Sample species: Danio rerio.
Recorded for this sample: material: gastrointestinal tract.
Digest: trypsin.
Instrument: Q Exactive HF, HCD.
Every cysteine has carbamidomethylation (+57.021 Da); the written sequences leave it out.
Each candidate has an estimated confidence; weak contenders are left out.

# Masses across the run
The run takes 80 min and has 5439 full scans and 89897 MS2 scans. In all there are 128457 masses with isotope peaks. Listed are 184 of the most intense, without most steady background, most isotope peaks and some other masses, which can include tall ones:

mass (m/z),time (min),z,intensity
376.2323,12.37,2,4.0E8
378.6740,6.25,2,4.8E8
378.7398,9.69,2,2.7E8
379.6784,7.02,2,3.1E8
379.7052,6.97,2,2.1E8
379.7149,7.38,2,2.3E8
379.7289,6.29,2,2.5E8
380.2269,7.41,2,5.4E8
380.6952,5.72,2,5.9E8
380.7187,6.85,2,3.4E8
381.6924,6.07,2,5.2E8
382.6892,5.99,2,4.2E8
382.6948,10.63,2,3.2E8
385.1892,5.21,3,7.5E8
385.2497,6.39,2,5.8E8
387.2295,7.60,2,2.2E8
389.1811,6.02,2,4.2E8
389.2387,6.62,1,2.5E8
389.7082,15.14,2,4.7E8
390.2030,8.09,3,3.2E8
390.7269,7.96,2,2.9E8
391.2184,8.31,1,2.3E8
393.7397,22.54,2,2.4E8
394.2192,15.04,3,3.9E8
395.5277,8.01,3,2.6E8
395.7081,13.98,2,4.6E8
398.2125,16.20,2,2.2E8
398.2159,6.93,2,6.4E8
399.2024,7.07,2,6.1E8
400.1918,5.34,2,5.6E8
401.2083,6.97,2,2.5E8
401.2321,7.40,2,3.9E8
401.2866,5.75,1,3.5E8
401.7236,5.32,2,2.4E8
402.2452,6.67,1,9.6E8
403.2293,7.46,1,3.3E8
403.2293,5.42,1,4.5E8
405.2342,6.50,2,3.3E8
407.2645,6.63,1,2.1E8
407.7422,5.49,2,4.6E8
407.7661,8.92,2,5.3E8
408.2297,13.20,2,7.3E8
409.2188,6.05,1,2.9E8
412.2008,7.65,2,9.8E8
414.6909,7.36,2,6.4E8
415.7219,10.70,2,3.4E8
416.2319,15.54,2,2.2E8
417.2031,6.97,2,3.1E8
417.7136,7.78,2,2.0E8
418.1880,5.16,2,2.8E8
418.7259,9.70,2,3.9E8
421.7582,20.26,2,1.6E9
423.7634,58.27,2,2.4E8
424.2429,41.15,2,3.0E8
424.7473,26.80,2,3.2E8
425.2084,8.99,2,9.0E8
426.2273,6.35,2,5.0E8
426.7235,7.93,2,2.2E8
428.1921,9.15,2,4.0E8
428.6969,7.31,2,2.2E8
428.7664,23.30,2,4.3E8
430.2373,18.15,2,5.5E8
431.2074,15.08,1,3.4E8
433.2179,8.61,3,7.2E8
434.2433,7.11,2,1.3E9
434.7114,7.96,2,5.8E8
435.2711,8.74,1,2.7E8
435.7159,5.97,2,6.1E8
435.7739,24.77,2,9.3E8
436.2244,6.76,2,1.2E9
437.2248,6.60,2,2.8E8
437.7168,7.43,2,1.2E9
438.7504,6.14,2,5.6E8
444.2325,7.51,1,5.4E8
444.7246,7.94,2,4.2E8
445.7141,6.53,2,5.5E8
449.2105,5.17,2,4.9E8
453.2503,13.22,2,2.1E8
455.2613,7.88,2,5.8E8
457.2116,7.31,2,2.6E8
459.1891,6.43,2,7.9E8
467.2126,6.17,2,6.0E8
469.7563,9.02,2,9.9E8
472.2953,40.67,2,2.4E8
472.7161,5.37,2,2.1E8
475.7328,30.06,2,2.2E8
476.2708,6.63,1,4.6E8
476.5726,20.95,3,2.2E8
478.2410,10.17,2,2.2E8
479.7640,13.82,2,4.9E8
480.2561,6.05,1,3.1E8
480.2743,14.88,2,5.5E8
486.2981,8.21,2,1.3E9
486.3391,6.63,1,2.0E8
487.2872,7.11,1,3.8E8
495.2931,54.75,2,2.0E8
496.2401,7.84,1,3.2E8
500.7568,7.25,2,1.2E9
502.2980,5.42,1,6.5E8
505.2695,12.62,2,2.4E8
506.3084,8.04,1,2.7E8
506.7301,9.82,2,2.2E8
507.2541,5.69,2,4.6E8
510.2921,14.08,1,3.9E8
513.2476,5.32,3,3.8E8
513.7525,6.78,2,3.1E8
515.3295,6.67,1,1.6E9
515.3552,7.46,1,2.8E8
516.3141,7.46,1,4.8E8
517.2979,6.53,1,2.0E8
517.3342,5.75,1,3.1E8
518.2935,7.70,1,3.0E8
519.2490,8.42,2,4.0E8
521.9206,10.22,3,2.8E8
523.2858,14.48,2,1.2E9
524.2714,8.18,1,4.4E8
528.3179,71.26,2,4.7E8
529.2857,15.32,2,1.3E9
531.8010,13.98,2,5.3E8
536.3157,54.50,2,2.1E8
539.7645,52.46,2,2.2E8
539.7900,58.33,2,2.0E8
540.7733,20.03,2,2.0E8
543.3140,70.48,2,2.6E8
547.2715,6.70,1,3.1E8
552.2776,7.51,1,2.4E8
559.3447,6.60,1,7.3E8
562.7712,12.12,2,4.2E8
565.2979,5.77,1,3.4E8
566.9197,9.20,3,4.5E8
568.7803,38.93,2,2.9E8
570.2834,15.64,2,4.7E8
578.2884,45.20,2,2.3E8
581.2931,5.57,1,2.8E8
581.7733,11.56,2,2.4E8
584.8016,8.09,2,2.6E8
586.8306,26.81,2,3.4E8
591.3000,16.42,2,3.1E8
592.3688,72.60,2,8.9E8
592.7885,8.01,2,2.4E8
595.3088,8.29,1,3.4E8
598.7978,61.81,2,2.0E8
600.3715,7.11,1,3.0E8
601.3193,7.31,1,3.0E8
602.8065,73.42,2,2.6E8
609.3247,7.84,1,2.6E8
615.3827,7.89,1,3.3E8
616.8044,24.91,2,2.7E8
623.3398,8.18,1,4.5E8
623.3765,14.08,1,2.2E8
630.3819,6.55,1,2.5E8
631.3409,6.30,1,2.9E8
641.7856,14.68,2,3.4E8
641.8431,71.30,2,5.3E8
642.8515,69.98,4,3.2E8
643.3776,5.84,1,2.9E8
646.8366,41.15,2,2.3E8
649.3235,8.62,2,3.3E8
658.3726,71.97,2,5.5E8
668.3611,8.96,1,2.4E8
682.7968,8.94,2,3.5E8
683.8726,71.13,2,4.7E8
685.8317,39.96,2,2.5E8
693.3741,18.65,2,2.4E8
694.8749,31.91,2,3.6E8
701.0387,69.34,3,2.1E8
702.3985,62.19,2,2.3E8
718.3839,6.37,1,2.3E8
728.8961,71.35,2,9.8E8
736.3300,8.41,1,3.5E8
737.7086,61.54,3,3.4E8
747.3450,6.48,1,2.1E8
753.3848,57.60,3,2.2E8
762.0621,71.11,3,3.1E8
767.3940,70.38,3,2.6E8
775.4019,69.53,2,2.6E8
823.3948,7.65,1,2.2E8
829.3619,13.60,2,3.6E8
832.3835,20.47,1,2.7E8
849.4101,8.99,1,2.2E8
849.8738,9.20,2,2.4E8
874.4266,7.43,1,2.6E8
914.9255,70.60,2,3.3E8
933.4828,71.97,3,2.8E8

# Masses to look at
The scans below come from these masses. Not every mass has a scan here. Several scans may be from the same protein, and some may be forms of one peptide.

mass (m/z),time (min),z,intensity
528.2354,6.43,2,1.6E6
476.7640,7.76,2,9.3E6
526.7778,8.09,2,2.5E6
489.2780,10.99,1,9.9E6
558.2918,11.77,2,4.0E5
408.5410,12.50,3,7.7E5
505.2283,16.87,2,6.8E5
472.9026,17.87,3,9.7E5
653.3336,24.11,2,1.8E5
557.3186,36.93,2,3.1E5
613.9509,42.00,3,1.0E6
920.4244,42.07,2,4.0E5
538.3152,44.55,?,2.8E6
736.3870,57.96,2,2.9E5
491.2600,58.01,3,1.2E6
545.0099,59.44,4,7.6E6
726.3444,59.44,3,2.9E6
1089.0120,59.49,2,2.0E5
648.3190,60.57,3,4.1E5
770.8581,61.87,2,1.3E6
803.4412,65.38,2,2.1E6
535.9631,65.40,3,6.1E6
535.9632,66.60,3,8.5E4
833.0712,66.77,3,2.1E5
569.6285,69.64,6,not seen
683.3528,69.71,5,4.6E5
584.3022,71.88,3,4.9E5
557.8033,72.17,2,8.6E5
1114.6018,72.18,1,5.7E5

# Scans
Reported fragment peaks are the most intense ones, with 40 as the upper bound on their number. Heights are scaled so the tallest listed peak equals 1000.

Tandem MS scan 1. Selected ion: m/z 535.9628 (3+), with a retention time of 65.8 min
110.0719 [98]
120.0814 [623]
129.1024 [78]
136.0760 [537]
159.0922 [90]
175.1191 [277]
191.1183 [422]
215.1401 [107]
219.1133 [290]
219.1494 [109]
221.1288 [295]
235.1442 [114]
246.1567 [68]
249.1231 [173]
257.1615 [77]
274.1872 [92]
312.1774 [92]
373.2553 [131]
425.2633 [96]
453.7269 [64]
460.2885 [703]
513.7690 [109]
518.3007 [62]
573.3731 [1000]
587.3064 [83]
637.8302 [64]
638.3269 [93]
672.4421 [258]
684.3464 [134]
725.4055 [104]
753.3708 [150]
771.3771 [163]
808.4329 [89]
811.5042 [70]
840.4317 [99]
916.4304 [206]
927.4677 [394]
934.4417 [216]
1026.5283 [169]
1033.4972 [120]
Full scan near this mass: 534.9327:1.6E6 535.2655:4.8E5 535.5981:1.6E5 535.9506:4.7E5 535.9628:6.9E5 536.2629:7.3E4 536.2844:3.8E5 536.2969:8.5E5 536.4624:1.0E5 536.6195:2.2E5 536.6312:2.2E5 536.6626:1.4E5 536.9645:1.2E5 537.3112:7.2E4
Best hit: ITHQGFSYVLSVVR, 0.99
Protein: N-acylneuraminate cytidylyltransferase B (cmasb, H9BFW7)
Fragment assignments: 175.1191 = y1, 274.1872 = y2, 373.2553 = y3, 460.2885 = y4, 573.3731 = y5, 672.4421 = y6, 215.1401 = b2, 684.3464 = b6, 771.3771 = b7, 934.4417 = b8, 257.1615 = y2-NH3, 753.3708 = b7-H2O, 916.4304 = b8-H2O, 110.0719 = Imm-H, 120.0814 = Imm-F, 136.0760 = Imm-Y
Probably mixed in: AFITFVSDNSVLHR/3 at m/z 535.95, with 219.1133 = b2, 312.1774 = y2, 425.2633 = y3, 725.4055 = y6, 840.4317 = y7, 927.4677 = y8, 1026.5283 = y9

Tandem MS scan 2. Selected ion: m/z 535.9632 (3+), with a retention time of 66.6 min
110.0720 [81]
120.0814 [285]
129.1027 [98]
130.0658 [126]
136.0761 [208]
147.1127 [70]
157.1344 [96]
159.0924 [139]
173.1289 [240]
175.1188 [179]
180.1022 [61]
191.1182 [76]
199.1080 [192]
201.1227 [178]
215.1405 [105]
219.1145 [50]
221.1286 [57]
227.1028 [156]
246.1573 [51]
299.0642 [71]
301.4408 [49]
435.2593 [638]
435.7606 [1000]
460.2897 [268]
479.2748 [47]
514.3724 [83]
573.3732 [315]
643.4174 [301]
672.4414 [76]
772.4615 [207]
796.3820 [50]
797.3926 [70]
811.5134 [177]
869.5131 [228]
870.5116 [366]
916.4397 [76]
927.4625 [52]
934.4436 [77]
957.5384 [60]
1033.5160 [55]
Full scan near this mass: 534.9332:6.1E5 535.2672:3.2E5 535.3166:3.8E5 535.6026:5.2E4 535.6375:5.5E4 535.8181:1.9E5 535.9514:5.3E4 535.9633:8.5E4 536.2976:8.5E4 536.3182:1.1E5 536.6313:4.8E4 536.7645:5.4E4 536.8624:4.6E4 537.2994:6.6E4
The same precursor as scan 1. Recurring here: that scan's b2, b8, y1, y4, y5 and y6.
Best hit: ITHQGFSYVLSVVR, 0.90
Protein: N-acylneuraminate cytidylyltransferase B (cmasb, H9BFW7)
Fragment assignments: 175.1188 = y1, 460.2897 = y4, 573.3732 = y5, 672.4414 = y6, 215.1405 = b2, 934.4436 = b8, 1033.5160 = b9, 916.4397 = b8-H2O, 110.0720 = Imm-H, 120.0814 = Imm-F, 136.0761 = Imm-Y
Probably mixed in: LSPEELLLR/2 at m/z 535.32, with 201.1227 = b2, 514.3724 = y4, 643.4174 = y5, 772.4615 = y6, 869.5131 = y7

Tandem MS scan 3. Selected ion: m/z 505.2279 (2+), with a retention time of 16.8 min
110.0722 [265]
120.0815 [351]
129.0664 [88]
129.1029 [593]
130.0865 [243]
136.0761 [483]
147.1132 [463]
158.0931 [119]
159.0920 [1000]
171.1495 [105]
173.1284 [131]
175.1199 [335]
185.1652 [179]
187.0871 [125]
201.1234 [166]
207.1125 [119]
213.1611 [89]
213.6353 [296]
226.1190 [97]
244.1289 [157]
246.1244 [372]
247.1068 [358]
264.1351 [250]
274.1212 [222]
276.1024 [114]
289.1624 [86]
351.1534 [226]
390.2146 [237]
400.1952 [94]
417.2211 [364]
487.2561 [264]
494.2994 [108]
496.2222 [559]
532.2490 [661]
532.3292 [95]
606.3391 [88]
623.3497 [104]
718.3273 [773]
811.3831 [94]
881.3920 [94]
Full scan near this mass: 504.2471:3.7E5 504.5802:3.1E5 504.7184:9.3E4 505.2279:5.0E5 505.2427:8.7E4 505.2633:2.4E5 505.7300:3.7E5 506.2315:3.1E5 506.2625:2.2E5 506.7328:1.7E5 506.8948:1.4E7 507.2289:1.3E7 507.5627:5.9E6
Best hit: QYWDQNR, 0.99
Protein: Carboxypeptidase E (cpe, Q6NSM5)
Fragment assignments: 175.1199 = y1, 289.1624 = y2, 417.2211 = y3, 532.2490 = y4, 718.3273 = y5, 881.3920 = y6, 158.0931 = y1-NH3, 400.1952 = y3-NH3, 351.1534 = y5-NH3++, 274.1212 = b2-H2O, 264.1351 = a2, 496.2222 = precursor-H2O++, 136.0761 = Imm-Y, 159.0920 = Imm-W

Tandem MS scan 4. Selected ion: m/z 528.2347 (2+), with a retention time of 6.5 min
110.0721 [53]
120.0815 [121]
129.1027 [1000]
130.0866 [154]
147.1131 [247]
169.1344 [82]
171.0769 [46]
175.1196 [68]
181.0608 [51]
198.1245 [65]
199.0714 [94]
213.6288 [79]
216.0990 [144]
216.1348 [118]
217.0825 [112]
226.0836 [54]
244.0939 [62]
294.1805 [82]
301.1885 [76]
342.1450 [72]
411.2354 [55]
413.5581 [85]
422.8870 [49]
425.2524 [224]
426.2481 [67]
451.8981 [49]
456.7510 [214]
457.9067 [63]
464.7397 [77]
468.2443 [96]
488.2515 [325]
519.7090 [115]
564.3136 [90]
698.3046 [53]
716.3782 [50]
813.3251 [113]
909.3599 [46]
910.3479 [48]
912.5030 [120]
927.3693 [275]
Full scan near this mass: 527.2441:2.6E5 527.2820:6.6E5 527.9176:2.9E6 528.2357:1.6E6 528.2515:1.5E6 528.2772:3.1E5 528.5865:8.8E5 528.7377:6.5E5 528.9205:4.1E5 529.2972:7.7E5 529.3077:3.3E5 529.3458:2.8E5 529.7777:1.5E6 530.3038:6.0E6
Best hit: KNDDDSSFK, 0.99
Protein: Carboxypeptidase E (cpe, Q6NSM5)
Fragment assignments: 147.1131 = y1, 294.1805 = y2, 468.2443 = y4, 698.3046 = y6, 813.3251 = y7, 927.3693 = y8, 909.3599 = b8, 129.1027 = y1-H2O, 130.0866 = y1-NH3, 910.3479 = y8-NH3, 120.0815 = Imm-F

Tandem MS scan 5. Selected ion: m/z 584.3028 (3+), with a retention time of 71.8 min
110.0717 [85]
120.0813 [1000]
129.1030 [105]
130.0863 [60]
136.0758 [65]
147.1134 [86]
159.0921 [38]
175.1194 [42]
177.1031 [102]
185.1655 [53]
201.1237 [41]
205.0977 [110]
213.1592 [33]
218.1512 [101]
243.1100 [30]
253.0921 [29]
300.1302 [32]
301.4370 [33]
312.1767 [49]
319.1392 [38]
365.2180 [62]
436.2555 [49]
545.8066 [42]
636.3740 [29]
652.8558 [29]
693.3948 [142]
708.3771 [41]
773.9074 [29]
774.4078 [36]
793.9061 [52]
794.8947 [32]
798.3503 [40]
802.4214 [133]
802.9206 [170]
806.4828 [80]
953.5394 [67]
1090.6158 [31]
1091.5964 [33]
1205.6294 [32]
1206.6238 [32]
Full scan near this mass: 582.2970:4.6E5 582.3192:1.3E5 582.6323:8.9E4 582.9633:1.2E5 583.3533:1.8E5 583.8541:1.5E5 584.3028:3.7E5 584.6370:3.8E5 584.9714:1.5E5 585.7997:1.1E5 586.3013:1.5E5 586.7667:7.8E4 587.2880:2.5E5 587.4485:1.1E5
Best hit: FGNQVDHFLGSLAFAK, 0.99
Protein: GDP-fucose protein O-fucosyltransferase 1 (pofut1, F1R676)
Fragment assignments: 147.1134 = y1, 218.1512 = y2, 365.2180 = y3, 436.2555 = y4, 636.3740 = y6, 693.3948 = y7, 806.4828 = y8, 953.5394 = y9, 1090.6158 = y10, 545.8066 = y10++, 1205.6294 = y11, 652.8558 = y12++, 773.9074 = y14++, 802.4214 = y15++, 205.0977 = b2, 319.1392 = b3, 798.3503 = b7, 129.1030 = y1-H2O, 130.0863 = y1-NH3, 201.1237 = y2-NH3, 708.3771 = y13-NH3++, 793.9061 = b15-H2O++, 177.1031 = a2, 243.1100 = internal NQ, 253.0921 = internal DH, 300.1302 = internal GNQ, 110.0717 = Imm-H, 120.0813 = Imm-F, 774.4078 = y14++ isotope, 802.9206 = y15++ isotope, 1206.6238 = y11 isotope

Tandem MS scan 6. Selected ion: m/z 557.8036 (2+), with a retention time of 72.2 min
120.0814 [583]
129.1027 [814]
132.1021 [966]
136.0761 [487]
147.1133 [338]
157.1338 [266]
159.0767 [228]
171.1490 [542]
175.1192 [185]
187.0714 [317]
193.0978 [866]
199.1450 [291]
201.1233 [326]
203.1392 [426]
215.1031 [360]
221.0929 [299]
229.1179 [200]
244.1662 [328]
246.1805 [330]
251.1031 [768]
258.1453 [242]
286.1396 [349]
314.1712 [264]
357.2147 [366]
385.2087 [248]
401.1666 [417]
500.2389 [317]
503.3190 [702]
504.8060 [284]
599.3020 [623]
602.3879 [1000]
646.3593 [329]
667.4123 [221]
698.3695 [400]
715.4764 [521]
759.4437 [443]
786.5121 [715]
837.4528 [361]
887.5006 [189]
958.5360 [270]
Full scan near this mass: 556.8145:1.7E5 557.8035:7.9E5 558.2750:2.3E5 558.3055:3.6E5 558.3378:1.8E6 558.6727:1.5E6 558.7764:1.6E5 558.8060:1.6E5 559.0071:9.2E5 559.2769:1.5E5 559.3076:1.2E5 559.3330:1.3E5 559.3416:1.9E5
Best hit: VVDGLDVVDAI, 0.99
Protein: Peptidyl-prolyl cis-trans isomerase (ppiab, Q6PC53)
Fragment assignments: 132.1021 = y1, 203.1392 = y2, 199.1450 = b2, 314.1712 = b3, 599.3020 = b6, 698.3695 = b7, 171.1490 = a2, 286.1396 = internal DGL, 385.2087 = internal VDGL, 401.1666 = internal DGLD

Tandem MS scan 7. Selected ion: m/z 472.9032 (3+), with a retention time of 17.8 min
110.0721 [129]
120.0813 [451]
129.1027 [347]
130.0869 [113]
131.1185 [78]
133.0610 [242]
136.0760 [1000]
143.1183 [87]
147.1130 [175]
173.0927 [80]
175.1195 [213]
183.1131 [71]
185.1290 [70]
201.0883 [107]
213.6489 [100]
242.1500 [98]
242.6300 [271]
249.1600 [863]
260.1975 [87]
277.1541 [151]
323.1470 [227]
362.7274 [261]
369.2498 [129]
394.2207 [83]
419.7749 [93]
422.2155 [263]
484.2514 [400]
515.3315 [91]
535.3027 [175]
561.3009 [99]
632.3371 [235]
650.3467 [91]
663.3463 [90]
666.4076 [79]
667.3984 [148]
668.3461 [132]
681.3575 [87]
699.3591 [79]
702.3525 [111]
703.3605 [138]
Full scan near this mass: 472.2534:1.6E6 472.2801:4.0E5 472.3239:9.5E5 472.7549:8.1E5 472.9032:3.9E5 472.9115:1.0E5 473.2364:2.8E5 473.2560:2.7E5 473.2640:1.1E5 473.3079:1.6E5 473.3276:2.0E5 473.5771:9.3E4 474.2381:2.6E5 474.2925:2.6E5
Best hit: IANNAYYSMTIR, 0.35; else another sequence or form, 0.65
Protein: P2Y purinoceptor 14-like (LOC141378004, A0AC58HET7), if the peptide is right
Fragment assignments: 175.1195 = y1, 185.1290 = b2, 484.2514 = b5, 136.0760 = Imm-Y

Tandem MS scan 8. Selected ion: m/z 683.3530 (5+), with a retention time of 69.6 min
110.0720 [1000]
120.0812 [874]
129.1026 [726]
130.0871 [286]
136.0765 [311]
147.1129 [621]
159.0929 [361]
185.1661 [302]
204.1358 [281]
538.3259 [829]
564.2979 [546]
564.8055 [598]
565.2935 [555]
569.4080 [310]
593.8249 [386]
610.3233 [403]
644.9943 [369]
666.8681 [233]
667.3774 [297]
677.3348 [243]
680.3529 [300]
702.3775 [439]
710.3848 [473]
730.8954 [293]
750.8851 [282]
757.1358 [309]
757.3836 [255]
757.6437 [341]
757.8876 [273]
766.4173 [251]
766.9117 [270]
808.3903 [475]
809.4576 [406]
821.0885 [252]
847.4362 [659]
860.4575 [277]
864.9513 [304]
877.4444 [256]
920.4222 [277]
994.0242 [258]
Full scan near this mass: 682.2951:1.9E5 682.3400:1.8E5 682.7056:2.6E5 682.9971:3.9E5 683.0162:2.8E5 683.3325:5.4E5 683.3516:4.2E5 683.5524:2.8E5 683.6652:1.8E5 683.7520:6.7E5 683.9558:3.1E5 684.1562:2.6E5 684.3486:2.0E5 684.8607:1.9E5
Best hit: LRPEVDVICHIQATSPCLHPHHINEALQK, 0.90
Protein: N-acylneuraminate cytidylyltransferase B (cmasb, H9BFW7)
Fragment assignments: 147.1129 = y1, 702.3775 = y6, 593.8249 = y10++, 847.4362 = y14++, 565.2935 = y14+++, 710.3848 = b6, 809.4576 = b7, 610.3233 = b10++, 666.8681 = b11++, 730.8954 = b12++, 766.4173 = b13++, 860.4575 = b15++, 821.0885 = b21+++, 129.1026 = y1-H2O, 130.0871 = y1-NH3, 757.8876 = b13-NH3++, 110.0720 = Imm-H

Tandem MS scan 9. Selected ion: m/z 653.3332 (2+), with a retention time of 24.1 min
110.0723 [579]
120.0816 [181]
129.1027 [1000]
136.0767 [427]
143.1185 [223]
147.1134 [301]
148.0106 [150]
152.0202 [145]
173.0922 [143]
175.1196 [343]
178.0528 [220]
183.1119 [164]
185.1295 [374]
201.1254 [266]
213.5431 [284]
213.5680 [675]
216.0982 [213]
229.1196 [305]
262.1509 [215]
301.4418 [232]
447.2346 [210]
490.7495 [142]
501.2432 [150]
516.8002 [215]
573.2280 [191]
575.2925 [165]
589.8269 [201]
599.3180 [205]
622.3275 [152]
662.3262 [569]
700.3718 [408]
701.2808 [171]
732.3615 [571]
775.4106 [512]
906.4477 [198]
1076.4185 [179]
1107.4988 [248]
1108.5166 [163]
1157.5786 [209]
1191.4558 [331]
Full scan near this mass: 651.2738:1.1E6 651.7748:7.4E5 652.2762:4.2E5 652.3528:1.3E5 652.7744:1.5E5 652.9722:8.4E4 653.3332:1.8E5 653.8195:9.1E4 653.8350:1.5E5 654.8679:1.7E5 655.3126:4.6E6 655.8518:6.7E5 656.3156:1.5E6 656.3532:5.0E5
Best hit: LATNMLSQNASR, 0.99
Protein: 1-phosphatidylinositol 4,5-bisphosphate phosphodiesterase (plcb3, A0A0R4IVA6)
Fragment assignments: 175.1196 = y1, 262.1509 = y2, 447.2346 = y4, 575.2925 = y5, 662.3262 = y6, 775.4106 = y7, 906.4477 = y8, 185.1295 = b2

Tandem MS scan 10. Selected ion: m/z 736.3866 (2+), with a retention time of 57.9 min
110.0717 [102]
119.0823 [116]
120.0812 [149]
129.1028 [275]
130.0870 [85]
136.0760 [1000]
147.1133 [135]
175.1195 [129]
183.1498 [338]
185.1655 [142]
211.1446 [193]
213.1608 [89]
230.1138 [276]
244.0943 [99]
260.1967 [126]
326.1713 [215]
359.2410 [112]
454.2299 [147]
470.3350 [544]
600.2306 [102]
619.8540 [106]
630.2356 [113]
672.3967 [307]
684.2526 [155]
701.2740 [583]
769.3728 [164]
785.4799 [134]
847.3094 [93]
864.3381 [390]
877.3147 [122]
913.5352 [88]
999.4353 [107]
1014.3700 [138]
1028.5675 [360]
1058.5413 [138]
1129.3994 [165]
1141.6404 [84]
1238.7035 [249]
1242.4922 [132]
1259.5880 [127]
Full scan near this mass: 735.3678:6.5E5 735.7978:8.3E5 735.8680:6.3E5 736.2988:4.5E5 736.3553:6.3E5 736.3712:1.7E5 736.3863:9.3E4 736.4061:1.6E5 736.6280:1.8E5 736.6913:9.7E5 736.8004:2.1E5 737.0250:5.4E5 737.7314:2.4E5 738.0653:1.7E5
Best hit: NSLVNYIEQVHR, 0.60; else another sequence or form, 0.40
Protein: Carboxypeptidase E (cpe, Q6NSM5), if the peptide is right
Fragment assignments: 175.1195 = y1, 1058.5413 = y8, 110.0717 = Imm-H, 136.0760 = Imm-Y

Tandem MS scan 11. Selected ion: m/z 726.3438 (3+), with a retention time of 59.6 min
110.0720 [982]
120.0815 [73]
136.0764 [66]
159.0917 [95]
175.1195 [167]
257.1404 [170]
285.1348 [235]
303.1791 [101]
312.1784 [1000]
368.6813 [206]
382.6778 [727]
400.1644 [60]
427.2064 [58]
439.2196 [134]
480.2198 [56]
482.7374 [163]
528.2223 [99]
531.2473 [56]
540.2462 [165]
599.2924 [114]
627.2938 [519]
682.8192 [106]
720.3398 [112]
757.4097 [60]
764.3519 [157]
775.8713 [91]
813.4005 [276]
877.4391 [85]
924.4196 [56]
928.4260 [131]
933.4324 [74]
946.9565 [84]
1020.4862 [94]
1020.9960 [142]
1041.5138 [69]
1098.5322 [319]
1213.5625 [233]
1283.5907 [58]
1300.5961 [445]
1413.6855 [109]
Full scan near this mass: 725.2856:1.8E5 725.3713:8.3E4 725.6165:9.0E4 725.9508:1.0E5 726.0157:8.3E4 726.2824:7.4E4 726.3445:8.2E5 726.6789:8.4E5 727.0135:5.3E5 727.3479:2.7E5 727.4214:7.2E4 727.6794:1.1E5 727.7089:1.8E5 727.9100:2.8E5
Best hit: HFDQVHLSNGLDWSLDHR as its M+1 isotope, 0.90
Protein: Regucalcin (rgn, Q6TLF6)
Fragment assignments: 175.1195 = y1, 312.1784 = y2, 427.2064 = y3, 813.4005 = y6, 928.4260 = y7, 1041.5138 = y8, 1098.5322 = y9, 285.1348 = b2, 400.1644 = b3, 528.2223 = b4, 627.2938 = b5, 764.3519 = b6, 382.6778 = b6++, 877.4391 = b7, 439.2196 = b7++, 482.7374 = b8++, 531.2473 = b9-NH3++, 924.4196 = b16-NH3++, 257.1404 = a2, 599.2924 = a5, 720.3398 = precursor-NH3+++, 480.2198 = internal DQVH, 110.0720 = Imm-H, 120.0815 = Imm-F, 159.0917 = Imm-W

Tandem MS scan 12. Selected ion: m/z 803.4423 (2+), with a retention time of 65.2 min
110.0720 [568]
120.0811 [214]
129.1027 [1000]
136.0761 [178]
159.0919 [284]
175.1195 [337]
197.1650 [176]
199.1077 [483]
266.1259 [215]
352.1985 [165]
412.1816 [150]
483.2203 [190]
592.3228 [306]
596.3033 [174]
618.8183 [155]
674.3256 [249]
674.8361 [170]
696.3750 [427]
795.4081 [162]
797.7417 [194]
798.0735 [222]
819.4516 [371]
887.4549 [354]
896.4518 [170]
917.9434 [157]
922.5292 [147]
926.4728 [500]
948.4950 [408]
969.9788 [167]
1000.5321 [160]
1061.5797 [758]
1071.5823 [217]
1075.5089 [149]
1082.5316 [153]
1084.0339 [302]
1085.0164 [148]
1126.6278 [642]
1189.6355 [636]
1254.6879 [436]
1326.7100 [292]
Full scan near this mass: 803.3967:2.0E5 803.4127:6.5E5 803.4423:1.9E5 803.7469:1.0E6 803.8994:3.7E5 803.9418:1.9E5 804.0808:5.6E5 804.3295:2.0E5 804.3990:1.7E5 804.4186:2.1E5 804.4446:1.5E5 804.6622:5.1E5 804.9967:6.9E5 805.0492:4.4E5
Best hit: ITHQGFSYVLSVVR, 0.90
Protein: N-acylneuraminate cytidylyltransferase B (cmasb, H9BFW7)
Fragment assignments: 175.1195 = y1, 922.5292 = y8, 1126.6278 = y10, 1254.6879 = y11, 696.3750 = y12++, 352.1985 = b3, 110.0720 = Imm-H, 120.0811 = Imm-F, 136.0761 = Imm-Y

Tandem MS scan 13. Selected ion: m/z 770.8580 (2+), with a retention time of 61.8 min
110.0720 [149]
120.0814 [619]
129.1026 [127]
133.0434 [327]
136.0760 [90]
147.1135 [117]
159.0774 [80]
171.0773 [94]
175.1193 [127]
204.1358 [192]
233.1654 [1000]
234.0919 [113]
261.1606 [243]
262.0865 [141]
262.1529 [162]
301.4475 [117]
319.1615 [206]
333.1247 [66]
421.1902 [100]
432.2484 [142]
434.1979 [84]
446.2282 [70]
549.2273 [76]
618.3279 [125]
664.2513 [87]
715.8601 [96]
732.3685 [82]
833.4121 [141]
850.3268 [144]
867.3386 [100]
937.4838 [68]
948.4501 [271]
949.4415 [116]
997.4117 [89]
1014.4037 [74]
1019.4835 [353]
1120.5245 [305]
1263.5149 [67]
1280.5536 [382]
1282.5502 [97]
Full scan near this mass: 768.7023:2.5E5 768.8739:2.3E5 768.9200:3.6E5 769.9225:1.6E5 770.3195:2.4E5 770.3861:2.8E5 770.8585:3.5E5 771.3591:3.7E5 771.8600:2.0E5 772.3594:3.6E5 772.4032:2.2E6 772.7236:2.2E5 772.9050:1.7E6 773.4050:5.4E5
Best hit: FICTADTNWLDGK, 0.99
Protein: Peptidyl-prolyl cis-trans isomerase (ppiab, Q6PC53)
Fragment assignments: 147.1135 = y1, 204.1358 = y2, 319.1615 = y3, 432.2484 = y4, 618.3279 = y5, 732.3685 = y6, 833.4121 = y7, 948.4501 = y8, 1019.4835 = y9, 1120.5245 = y10, 1280.5536 = y11, 261.1606 = b2, 421.1902 = b3, 129.1026 = y1-H2O, 1263.5149 = y11-NH3, 233.1654 = a2, 234.0919 = internal CT-CO, 262.0865 = internal CT, 333.1247 = internal CTA, 120.0814 = Imm-F, 133.0434 = Imm-C(cam)

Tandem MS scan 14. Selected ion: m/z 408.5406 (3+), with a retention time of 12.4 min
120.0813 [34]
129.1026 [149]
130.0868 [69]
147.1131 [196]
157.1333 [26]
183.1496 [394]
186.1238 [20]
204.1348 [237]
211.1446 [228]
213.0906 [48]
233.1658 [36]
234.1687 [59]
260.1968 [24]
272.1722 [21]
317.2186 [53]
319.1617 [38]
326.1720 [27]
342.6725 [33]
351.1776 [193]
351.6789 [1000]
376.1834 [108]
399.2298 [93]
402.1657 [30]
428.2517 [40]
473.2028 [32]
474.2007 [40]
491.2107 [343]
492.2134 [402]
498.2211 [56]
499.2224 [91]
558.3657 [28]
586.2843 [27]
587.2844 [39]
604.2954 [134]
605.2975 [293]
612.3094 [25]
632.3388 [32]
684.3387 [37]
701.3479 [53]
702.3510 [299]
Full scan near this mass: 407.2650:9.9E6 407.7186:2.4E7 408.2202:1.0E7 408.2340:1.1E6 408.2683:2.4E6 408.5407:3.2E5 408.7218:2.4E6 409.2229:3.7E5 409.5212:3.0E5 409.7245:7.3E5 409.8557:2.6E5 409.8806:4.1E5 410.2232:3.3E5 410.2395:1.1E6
Best hit: unknown

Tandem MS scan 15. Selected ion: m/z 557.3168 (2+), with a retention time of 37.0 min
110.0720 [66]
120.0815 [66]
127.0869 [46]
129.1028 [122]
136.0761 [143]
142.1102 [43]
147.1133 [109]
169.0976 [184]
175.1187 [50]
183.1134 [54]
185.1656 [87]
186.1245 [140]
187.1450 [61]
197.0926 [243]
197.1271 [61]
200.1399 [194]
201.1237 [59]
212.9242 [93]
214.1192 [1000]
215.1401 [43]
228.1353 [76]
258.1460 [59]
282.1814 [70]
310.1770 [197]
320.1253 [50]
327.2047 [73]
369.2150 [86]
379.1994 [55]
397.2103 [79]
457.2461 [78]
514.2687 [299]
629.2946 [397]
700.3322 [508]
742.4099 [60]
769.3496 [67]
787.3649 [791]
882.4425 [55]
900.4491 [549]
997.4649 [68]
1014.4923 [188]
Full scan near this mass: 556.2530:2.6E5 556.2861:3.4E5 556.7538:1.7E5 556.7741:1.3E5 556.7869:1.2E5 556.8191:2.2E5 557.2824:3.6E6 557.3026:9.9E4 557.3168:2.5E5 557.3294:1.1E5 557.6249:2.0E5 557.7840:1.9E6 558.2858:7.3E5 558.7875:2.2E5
Best hit: KEQAGKPVEK, 0.40; else another sequence or form, 0.60
Protein: Cyclic nucleotide-gated channel beta-3 isoform X2 (cngb3.2, A0A8M3AW53), if the peptide is right
Fragment assignments: 147.1133 = y1, 258.1460 = b2, 457.2461 = b4, 514.2687 = b5, 129.1028 = y1-H2O

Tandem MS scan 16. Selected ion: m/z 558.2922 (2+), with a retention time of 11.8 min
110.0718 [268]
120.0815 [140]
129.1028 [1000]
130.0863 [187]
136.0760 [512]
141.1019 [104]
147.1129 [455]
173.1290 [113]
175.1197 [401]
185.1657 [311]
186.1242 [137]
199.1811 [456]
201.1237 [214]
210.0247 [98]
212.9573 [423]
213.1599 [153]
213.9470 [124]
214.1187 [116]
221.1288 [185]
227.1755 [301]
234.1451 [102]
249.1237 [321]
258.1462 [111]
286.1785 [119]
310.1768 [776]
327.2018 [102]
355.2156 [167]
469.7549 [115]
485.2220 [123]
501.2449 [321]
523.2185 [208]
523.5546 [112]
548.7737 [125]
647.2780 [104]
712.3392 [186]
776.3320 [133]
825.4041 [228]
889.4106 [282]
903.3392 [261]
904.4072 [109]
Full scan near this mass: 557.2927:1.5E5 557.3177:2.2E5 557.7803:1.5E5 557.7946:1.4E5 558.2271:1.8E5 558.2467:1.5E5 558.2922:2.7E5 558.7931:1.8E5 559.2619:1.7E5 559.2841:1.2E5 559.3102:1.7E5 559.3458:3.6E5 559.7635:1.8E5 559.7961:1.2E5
Best hit: LLLEHM[Oxidation]ESK, 0.90
Protein: GTPase-activating protein and VPS9 domain-containing protein 1 (gapvd1, A0A8M3B237)
Fragment assignments: 147.1129 = y1, 234.1451 = y2, 647.2780 = y5, 776.3320 = y6, 889.4106 = y7, 227.1755 = b2, 129.1028 = y1-H2O, 130.0863 = y1-NH3, 199.1811 = a2, 110.0718 = Imm-H

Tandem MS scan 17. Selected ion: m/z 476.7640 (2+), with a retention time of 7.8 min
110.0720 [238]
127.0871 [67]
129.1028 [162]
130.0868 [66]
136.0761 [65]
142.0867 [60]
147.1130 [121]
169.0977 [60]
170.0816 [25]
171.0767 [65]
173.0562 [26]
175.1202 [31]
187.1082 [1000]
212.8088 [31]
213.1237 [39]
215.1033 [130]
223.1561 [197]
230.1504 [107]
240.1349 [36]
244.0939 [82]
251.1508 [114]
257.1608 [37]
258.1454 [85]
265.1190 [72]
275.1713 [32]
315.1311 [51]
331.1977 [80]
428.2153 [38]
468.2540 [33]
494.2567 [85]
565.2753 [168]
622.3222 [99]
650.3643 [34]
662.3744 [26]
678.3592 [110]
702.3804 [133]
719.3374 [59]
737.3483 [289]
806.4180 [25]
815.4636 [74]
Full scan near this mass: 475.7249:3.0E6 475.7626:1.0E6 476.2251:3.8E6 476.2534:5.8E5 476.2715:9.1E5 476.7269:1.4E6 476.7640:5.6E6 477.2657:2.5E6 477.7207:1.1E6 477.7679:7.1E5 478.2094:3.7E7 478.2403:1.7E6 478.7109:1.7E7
Best hit: HINEALQK, 0.99
Protein: N-acylneuraminate cytidylyltransferase B (cmasb, H9BFW7)
Fragment assignments: 147.1130 = y1, 275.1713 = y2, 230.1504 = y4++, 702.3804 = y6, 815.4636 = y7, 251.1508 = b2, 565.2753 = b5, 678.3592 = b6, 806.4180 = b7, 129.1028 = y1-H2O, 130.0868 = y1-NH3, 257.1608 = y2-H2O, 258.1454 = y2-NH3, 223.1561 = a2, 650.3643 = a6, 468.2540 = precursor-NH3++, 315.1311 = internal NEA, 428.2153 = internal INEA, 110.0720 = Imm-H

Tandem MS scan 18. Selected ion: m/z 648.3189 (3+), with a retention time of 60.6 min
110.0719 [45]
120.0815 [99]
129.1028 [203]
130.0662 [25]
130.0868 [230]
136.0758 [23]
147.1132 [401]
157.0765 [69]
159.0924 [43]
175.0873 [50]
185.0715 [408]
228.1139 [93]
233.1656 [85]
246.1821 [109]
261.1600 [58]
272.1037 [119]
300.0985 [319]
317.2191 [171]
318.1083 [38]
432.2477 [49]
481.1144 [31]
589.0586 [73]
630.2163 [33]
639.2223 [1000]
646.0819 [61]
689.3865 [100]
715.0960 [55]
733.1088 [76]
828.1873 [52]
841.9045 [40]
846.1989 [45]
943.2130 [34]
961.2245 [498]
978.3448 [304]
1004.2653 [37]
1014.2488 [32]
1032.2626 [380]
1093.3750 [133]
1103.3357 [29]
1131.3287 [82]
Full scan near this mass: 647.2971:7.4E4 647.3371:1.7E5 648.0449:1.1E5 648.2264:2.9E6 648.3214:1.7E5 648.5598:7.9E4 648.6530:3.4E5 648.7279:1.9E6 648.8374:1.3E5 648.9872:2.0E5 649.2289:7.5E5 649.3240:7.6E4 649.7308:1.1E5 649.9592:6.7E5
Best hit: unidentified

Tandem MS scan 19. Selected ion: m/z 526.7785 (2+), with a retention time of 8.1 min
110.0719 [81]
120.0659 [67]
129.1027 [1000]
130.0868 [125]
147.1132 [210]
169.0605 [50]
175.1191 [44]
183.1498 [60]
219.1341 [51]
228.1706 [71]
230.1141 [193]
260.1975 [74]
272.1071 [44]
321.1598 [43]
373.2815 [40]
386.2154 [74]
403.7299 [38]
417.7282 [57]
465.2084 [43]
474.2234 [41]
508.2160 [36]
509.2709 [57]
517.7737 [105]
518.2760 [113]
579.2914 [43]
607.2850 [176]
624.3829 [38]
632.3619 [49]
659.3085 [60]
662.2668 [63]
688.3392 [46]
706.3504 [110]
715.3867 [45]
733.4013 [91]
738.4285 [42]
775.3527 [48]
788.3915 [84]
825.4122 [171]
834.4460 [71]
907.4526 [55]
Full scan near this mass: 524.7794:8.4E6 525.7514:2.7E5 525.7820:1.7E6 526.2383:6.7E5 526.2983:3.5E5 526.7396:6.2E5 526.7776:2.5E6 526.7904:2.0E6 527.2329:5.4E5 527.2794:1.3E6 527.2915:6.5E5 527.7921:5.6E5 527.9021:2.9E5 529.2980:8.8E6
Best hit: EGGANNHLLK, 0.99
Protein: Carboxypeptidase E (cpe, Q6NSM5)
Fragment assignments: 147.1132 = y1, 260.1975 = y2, 373.2815 = y3, 624.3829 = y5, 738.4285 = y6, 129.1027 = y1-H2O, 130.0868 = y1-NH3, 169.0605 = b2-H2O, 662.2668 = b7-H2O, 775.3527 = b8-H2O, 517.7737 = precursor-H2O++, 110.0719 = Imm-H, 518.2760 = precursor-H2O++ isotope

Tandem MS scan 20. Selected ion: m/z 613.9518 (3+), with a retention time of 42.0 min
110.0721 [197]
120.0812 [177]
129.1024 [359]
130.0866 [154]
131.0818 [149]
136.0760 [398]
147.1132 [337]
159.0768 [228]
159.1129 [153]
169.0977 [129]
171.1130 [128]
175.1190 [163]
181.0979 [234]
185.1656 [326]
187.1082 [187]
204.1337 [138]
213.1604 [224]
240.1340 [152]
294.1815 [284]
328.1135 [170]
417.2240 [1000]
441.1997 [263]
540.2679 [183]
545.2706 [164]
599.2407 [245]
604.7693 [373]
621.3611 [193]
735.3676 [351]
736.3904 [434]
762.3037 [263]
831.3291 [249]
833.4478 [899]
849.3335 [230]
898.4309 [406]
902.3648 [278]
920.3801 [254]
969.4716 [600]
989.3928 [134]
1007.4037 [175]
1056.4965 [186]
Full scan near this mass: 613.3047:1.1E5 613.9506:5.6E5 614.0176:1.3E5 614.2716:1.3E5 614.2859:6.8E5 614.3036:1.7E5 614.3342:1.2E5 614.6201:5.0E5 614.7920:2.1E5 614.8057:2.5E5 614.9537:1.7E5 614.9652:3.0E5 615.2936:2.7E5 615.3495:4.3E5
Best hit: SGSTHEYSASPDDLVFK, 0.99
Protein: Carboxypeptidase E (cpe, Q6NSM5)
Fragment assignments: 147.1132 = y1, 294.1815 = y2, 621.3611 = y5, 736.3904 = y6, 833.4478 = y7, 417.2240 = y7++, 599.2407 = b6, 762.3037 = b7, 849.3335 = b8, 920.3801 = b9, 1007.4037 = b10, 129.1024 = y1-H2O, 130.0866 = y1-NH3, 831.3291 = b8-H2O, 902.3648 = b9-H2O, 989.3928 = b10-H2O, 131.0818 = internal SA-CO, 159.0768 = internal SA, 185.1656 = internal LV-CO, 213.1604 = internal LV, 328.1135 = internal PDD, 441.1997 = internal PDDL, 540.2679 = internal PDDLV, 110.0721 = Imm-H, 120.0812 = Imm-F, 136.0760 = Imm-Y

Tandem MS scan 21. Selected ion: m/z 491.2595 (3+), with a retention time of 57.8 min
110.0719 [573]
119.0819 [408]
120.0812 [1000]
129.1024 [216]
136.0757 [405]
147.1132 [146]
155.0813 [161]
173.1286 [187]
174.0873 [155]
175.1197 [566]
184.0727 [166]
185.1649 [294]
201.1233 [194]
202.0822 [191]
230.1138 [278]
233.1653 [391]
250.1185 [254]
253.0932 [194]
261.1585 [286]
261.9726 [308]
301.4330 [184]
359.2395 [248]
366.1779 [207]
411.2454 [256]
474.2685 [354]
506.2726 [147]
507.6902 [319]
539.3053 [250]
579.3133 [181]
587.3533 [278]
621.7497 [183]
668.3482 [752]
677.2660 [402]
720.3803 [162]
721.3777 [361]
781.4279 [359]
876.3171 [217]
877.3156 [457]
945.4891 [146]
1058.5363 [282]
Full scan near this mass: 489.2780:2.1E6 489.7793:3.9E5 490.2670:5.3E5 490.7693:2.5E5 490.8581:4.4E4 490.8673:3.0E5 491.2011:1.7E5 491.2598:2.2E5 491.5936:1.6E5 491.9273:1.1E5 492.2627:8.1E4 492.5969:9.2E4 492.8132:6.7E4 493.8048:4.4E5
Best hit: NSLVNYIEQVHR, 0.99
Protein: Carboxypeptidase E (cpe, Q6NSM5)
Fragment assignments: 175.1197 = y1, 411.2454 = y3, 539.3053 = y4, 668.3482 = y5, 781.4279 = y6, 1058.5363 = y8, 579.3133 = y9++, 202.0822 = b2, 184.0727 = b2-H2O, 174.0873 = a2, 110.0719 = Imm-H, 136.0757 = Imm-Y

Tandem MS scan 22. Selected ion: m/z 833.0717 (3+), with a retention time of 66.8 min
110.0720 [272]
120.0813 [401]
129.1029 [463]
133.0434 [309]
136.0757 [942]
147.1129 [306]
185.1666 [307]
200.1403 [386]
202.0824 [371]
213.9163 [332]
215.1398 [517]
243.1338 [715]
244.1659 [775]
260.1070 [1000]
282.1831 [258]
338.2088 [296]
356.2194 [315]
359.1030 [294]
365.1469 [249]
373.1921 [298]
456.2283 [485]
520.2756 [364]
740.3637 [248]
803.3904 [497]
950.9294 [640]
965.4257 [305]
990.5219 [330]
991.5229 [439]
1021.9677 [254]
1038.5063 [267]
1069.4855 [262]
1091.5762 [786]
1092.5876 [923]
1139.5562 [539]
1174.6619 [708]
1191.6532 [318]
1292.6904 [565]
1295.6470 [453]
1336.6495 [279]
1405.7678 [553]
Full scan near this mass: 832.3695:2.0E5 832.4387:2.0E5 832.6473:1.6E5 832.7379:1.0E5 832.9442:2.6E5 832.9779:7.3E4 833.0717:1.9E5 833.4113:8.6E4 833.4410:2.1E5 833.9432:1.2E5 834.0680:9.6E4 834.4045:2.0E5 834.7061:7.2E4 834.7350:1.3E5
Best hit: ELLVLEM[Oxidation]SDNPGIHEPGEPEFK as its M+1 isotope, 0.80; else another sequence or form, 0.20
Protein: Carboxypeptidase E (cpe, Q6NSM5), if the peptide is right
Fragment assignments: 147.1129 = y1, 520.2756 = y4, 803.3904 = y7, 1069.4855 = y9, 1336.6495 = y12, 243.1338 = b2, 356.2194 = b3, 129.1029 = y1-H2O, 338.2088 = b3-H2O, 215.1398 = a2, 110.0720 = Imm-H, 120.0813 = Imm-F

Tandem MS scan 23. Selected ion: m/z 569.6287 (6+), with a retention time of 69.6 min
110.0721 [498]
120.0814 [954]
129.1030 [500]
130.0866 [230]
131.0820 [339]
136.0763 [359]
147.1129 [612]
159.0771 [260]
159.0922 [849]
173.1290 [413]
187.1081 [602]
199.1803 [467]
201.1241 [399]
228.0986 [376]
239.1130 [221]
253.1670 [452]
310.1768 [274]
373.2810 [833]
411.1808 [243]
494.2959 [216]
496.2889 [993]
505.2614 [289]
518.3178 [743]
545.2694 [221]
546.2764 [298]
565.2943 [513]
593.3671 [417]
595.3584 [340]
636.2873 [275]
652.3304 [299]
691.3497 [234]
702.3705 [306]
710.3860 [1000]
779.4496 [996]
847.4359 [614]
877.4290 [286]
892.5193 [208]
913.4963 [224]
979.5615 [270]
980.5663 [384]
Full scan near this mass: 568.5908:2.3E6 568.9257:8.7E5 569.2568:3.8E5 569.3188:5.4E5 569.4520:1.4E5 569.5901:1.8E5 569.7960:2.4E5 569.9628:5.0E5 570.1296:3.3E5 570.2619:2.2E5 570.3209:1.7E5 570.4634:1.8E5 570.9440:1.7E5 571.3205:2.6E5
The same neutral mass as scan 8, in a different charge state and at about the same time. Shared peaks include scan 8's b6, y1, y14++ and y14+++.
Best hit: LRPEVDVICHIQATSPCLHPHHINEALQK, 0.60; else another sequence or form, 0.40
Protein: N-acylneuraminate cytidylyltransferase B (cmasb, H9BFW7), if the peptide is right
Fragment assignments: 147.1129 = y1, 847.4359 = y14++, 565.2943 = y14+++, 496.2889 = b4, 595.3584 = b5, 710.3860 = b6, 129.1030 = y1-H2O, 130.0866 = y1-NH3, 253.1670 = b2-NH3, 411.1808 = internal ICH, 110.0721 = Imm-H
Probably mixed in: GTSLWVALYK/2 at m/z 569.32, with 159.0771 = b2, 310.1768 = y2, 494.2959 = y4, 545.2694 = b5, 593.3671 = y5, 779.4496 = y6, 979.5615 = y8

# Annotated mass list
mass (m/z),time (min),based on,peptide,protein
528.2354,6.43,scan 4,KNDDDSSFK,cpe
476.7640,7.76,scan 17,HINEALQK,cmasb
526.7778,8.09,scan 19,EGGANNHLLK,cpe
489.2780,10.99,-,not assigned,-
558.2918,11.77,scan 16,LLLEHM[Oxidation]ESK,gapvd1
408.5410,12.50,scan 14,not assigned,-
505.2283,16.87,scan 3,QYWDQNR,cpe
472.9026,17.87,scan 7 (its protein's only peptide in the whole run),IANNAYYSMTIR (only a guess),"P2Y purinoceptor 14-like (A0AC58HET7), if the peptide is right (rests on one peptide)"
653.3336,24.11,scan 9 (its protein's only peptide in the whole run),LATNMLSQNASR,plcb3 (rests on one peptide)
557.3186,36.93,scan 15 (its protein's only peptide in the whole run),KEQAGKPVEK (only a guess),"cngb3.2, if the peptide is right (rests on one peptide)"
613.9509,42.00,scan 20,SGSTHEYSASPDDLVFK,cpe
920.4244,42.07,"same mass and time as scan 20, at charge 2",SGSTHEYSASPDDLVFK,cpe
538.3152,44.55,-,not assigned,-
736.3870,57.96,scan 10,NSLVNYIEQVHR (uncertain),"cpe, if the peptide is right"
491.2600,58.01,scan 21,NSLVNYIEQVHR,cpe
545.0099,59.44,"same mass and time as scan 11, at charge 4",HFDQVHLSNGLDWSLDHR as its M+1 isotope,rgn
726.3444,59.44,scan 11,HFDQVHLSNGLDWSLDHR as its M+1 isotope,rgn
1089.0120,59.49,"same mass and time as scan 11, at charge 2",HFDQVHLSNGLDWSLDHR as its M+1 isotope,rgn
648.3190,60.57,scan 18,not assigned,-
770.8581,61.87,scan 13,FICTADTNWLDGK,ppiab
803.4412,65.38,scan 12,ITHQGFSYVLSVVR,cmasb
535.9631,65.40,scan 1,ITHQGFSYVLSVVR,cmasb
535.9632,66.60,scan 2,ITHQGFSYVLSVVR,cmasb
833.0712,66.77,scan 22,ELLVLEM[Oxidation]SDNPGIHEPGEPEFK as its M+1 isotope (uncertain),"cpe, if the peptide is right"
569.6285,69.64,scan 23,LRPEVDVICHIQATSPCLHPHHINEALQK (uncertain),"cmasb, if the peptide is right"
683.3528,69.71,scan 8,LRPEVDVICHIQATSPCLHPHHINEALQK,cmasb
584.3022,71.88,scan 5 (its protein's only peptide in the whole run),FGNQVDHFLGSLAFAK,pofut1 (rests on one peptide)
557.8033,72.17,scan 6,VVDGLDVVDAI,ppiab
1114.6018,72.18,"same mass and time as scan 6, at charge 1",VVDGLDVVDAI,ppiab

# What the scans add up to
- Scans 1, 2, 8, 12 and 17: 3 peptides of N-acylneuraminate cytidylyltransferase B (cmasb, H9BFW7). These scans cover residues 109-151 of its 423 residues. Scan 23 may belong here too.
- Scans 3, 4, 19, 20 and 21: 5 peptides of Carboxypeptidase E (cpe, Q6NSM5). These scans cover residues 182-191, 241-257, 280-288 and 334-352 of its 454 residues. Scans 10 and 22 may belong here too.
- Scans 6 and 13: 2 peptides of Peptidyl-prolyl cis-trans isomerase (ppiab, Q6PC53). These scans cover residues 113-125 and 132-142 of its 164 residues.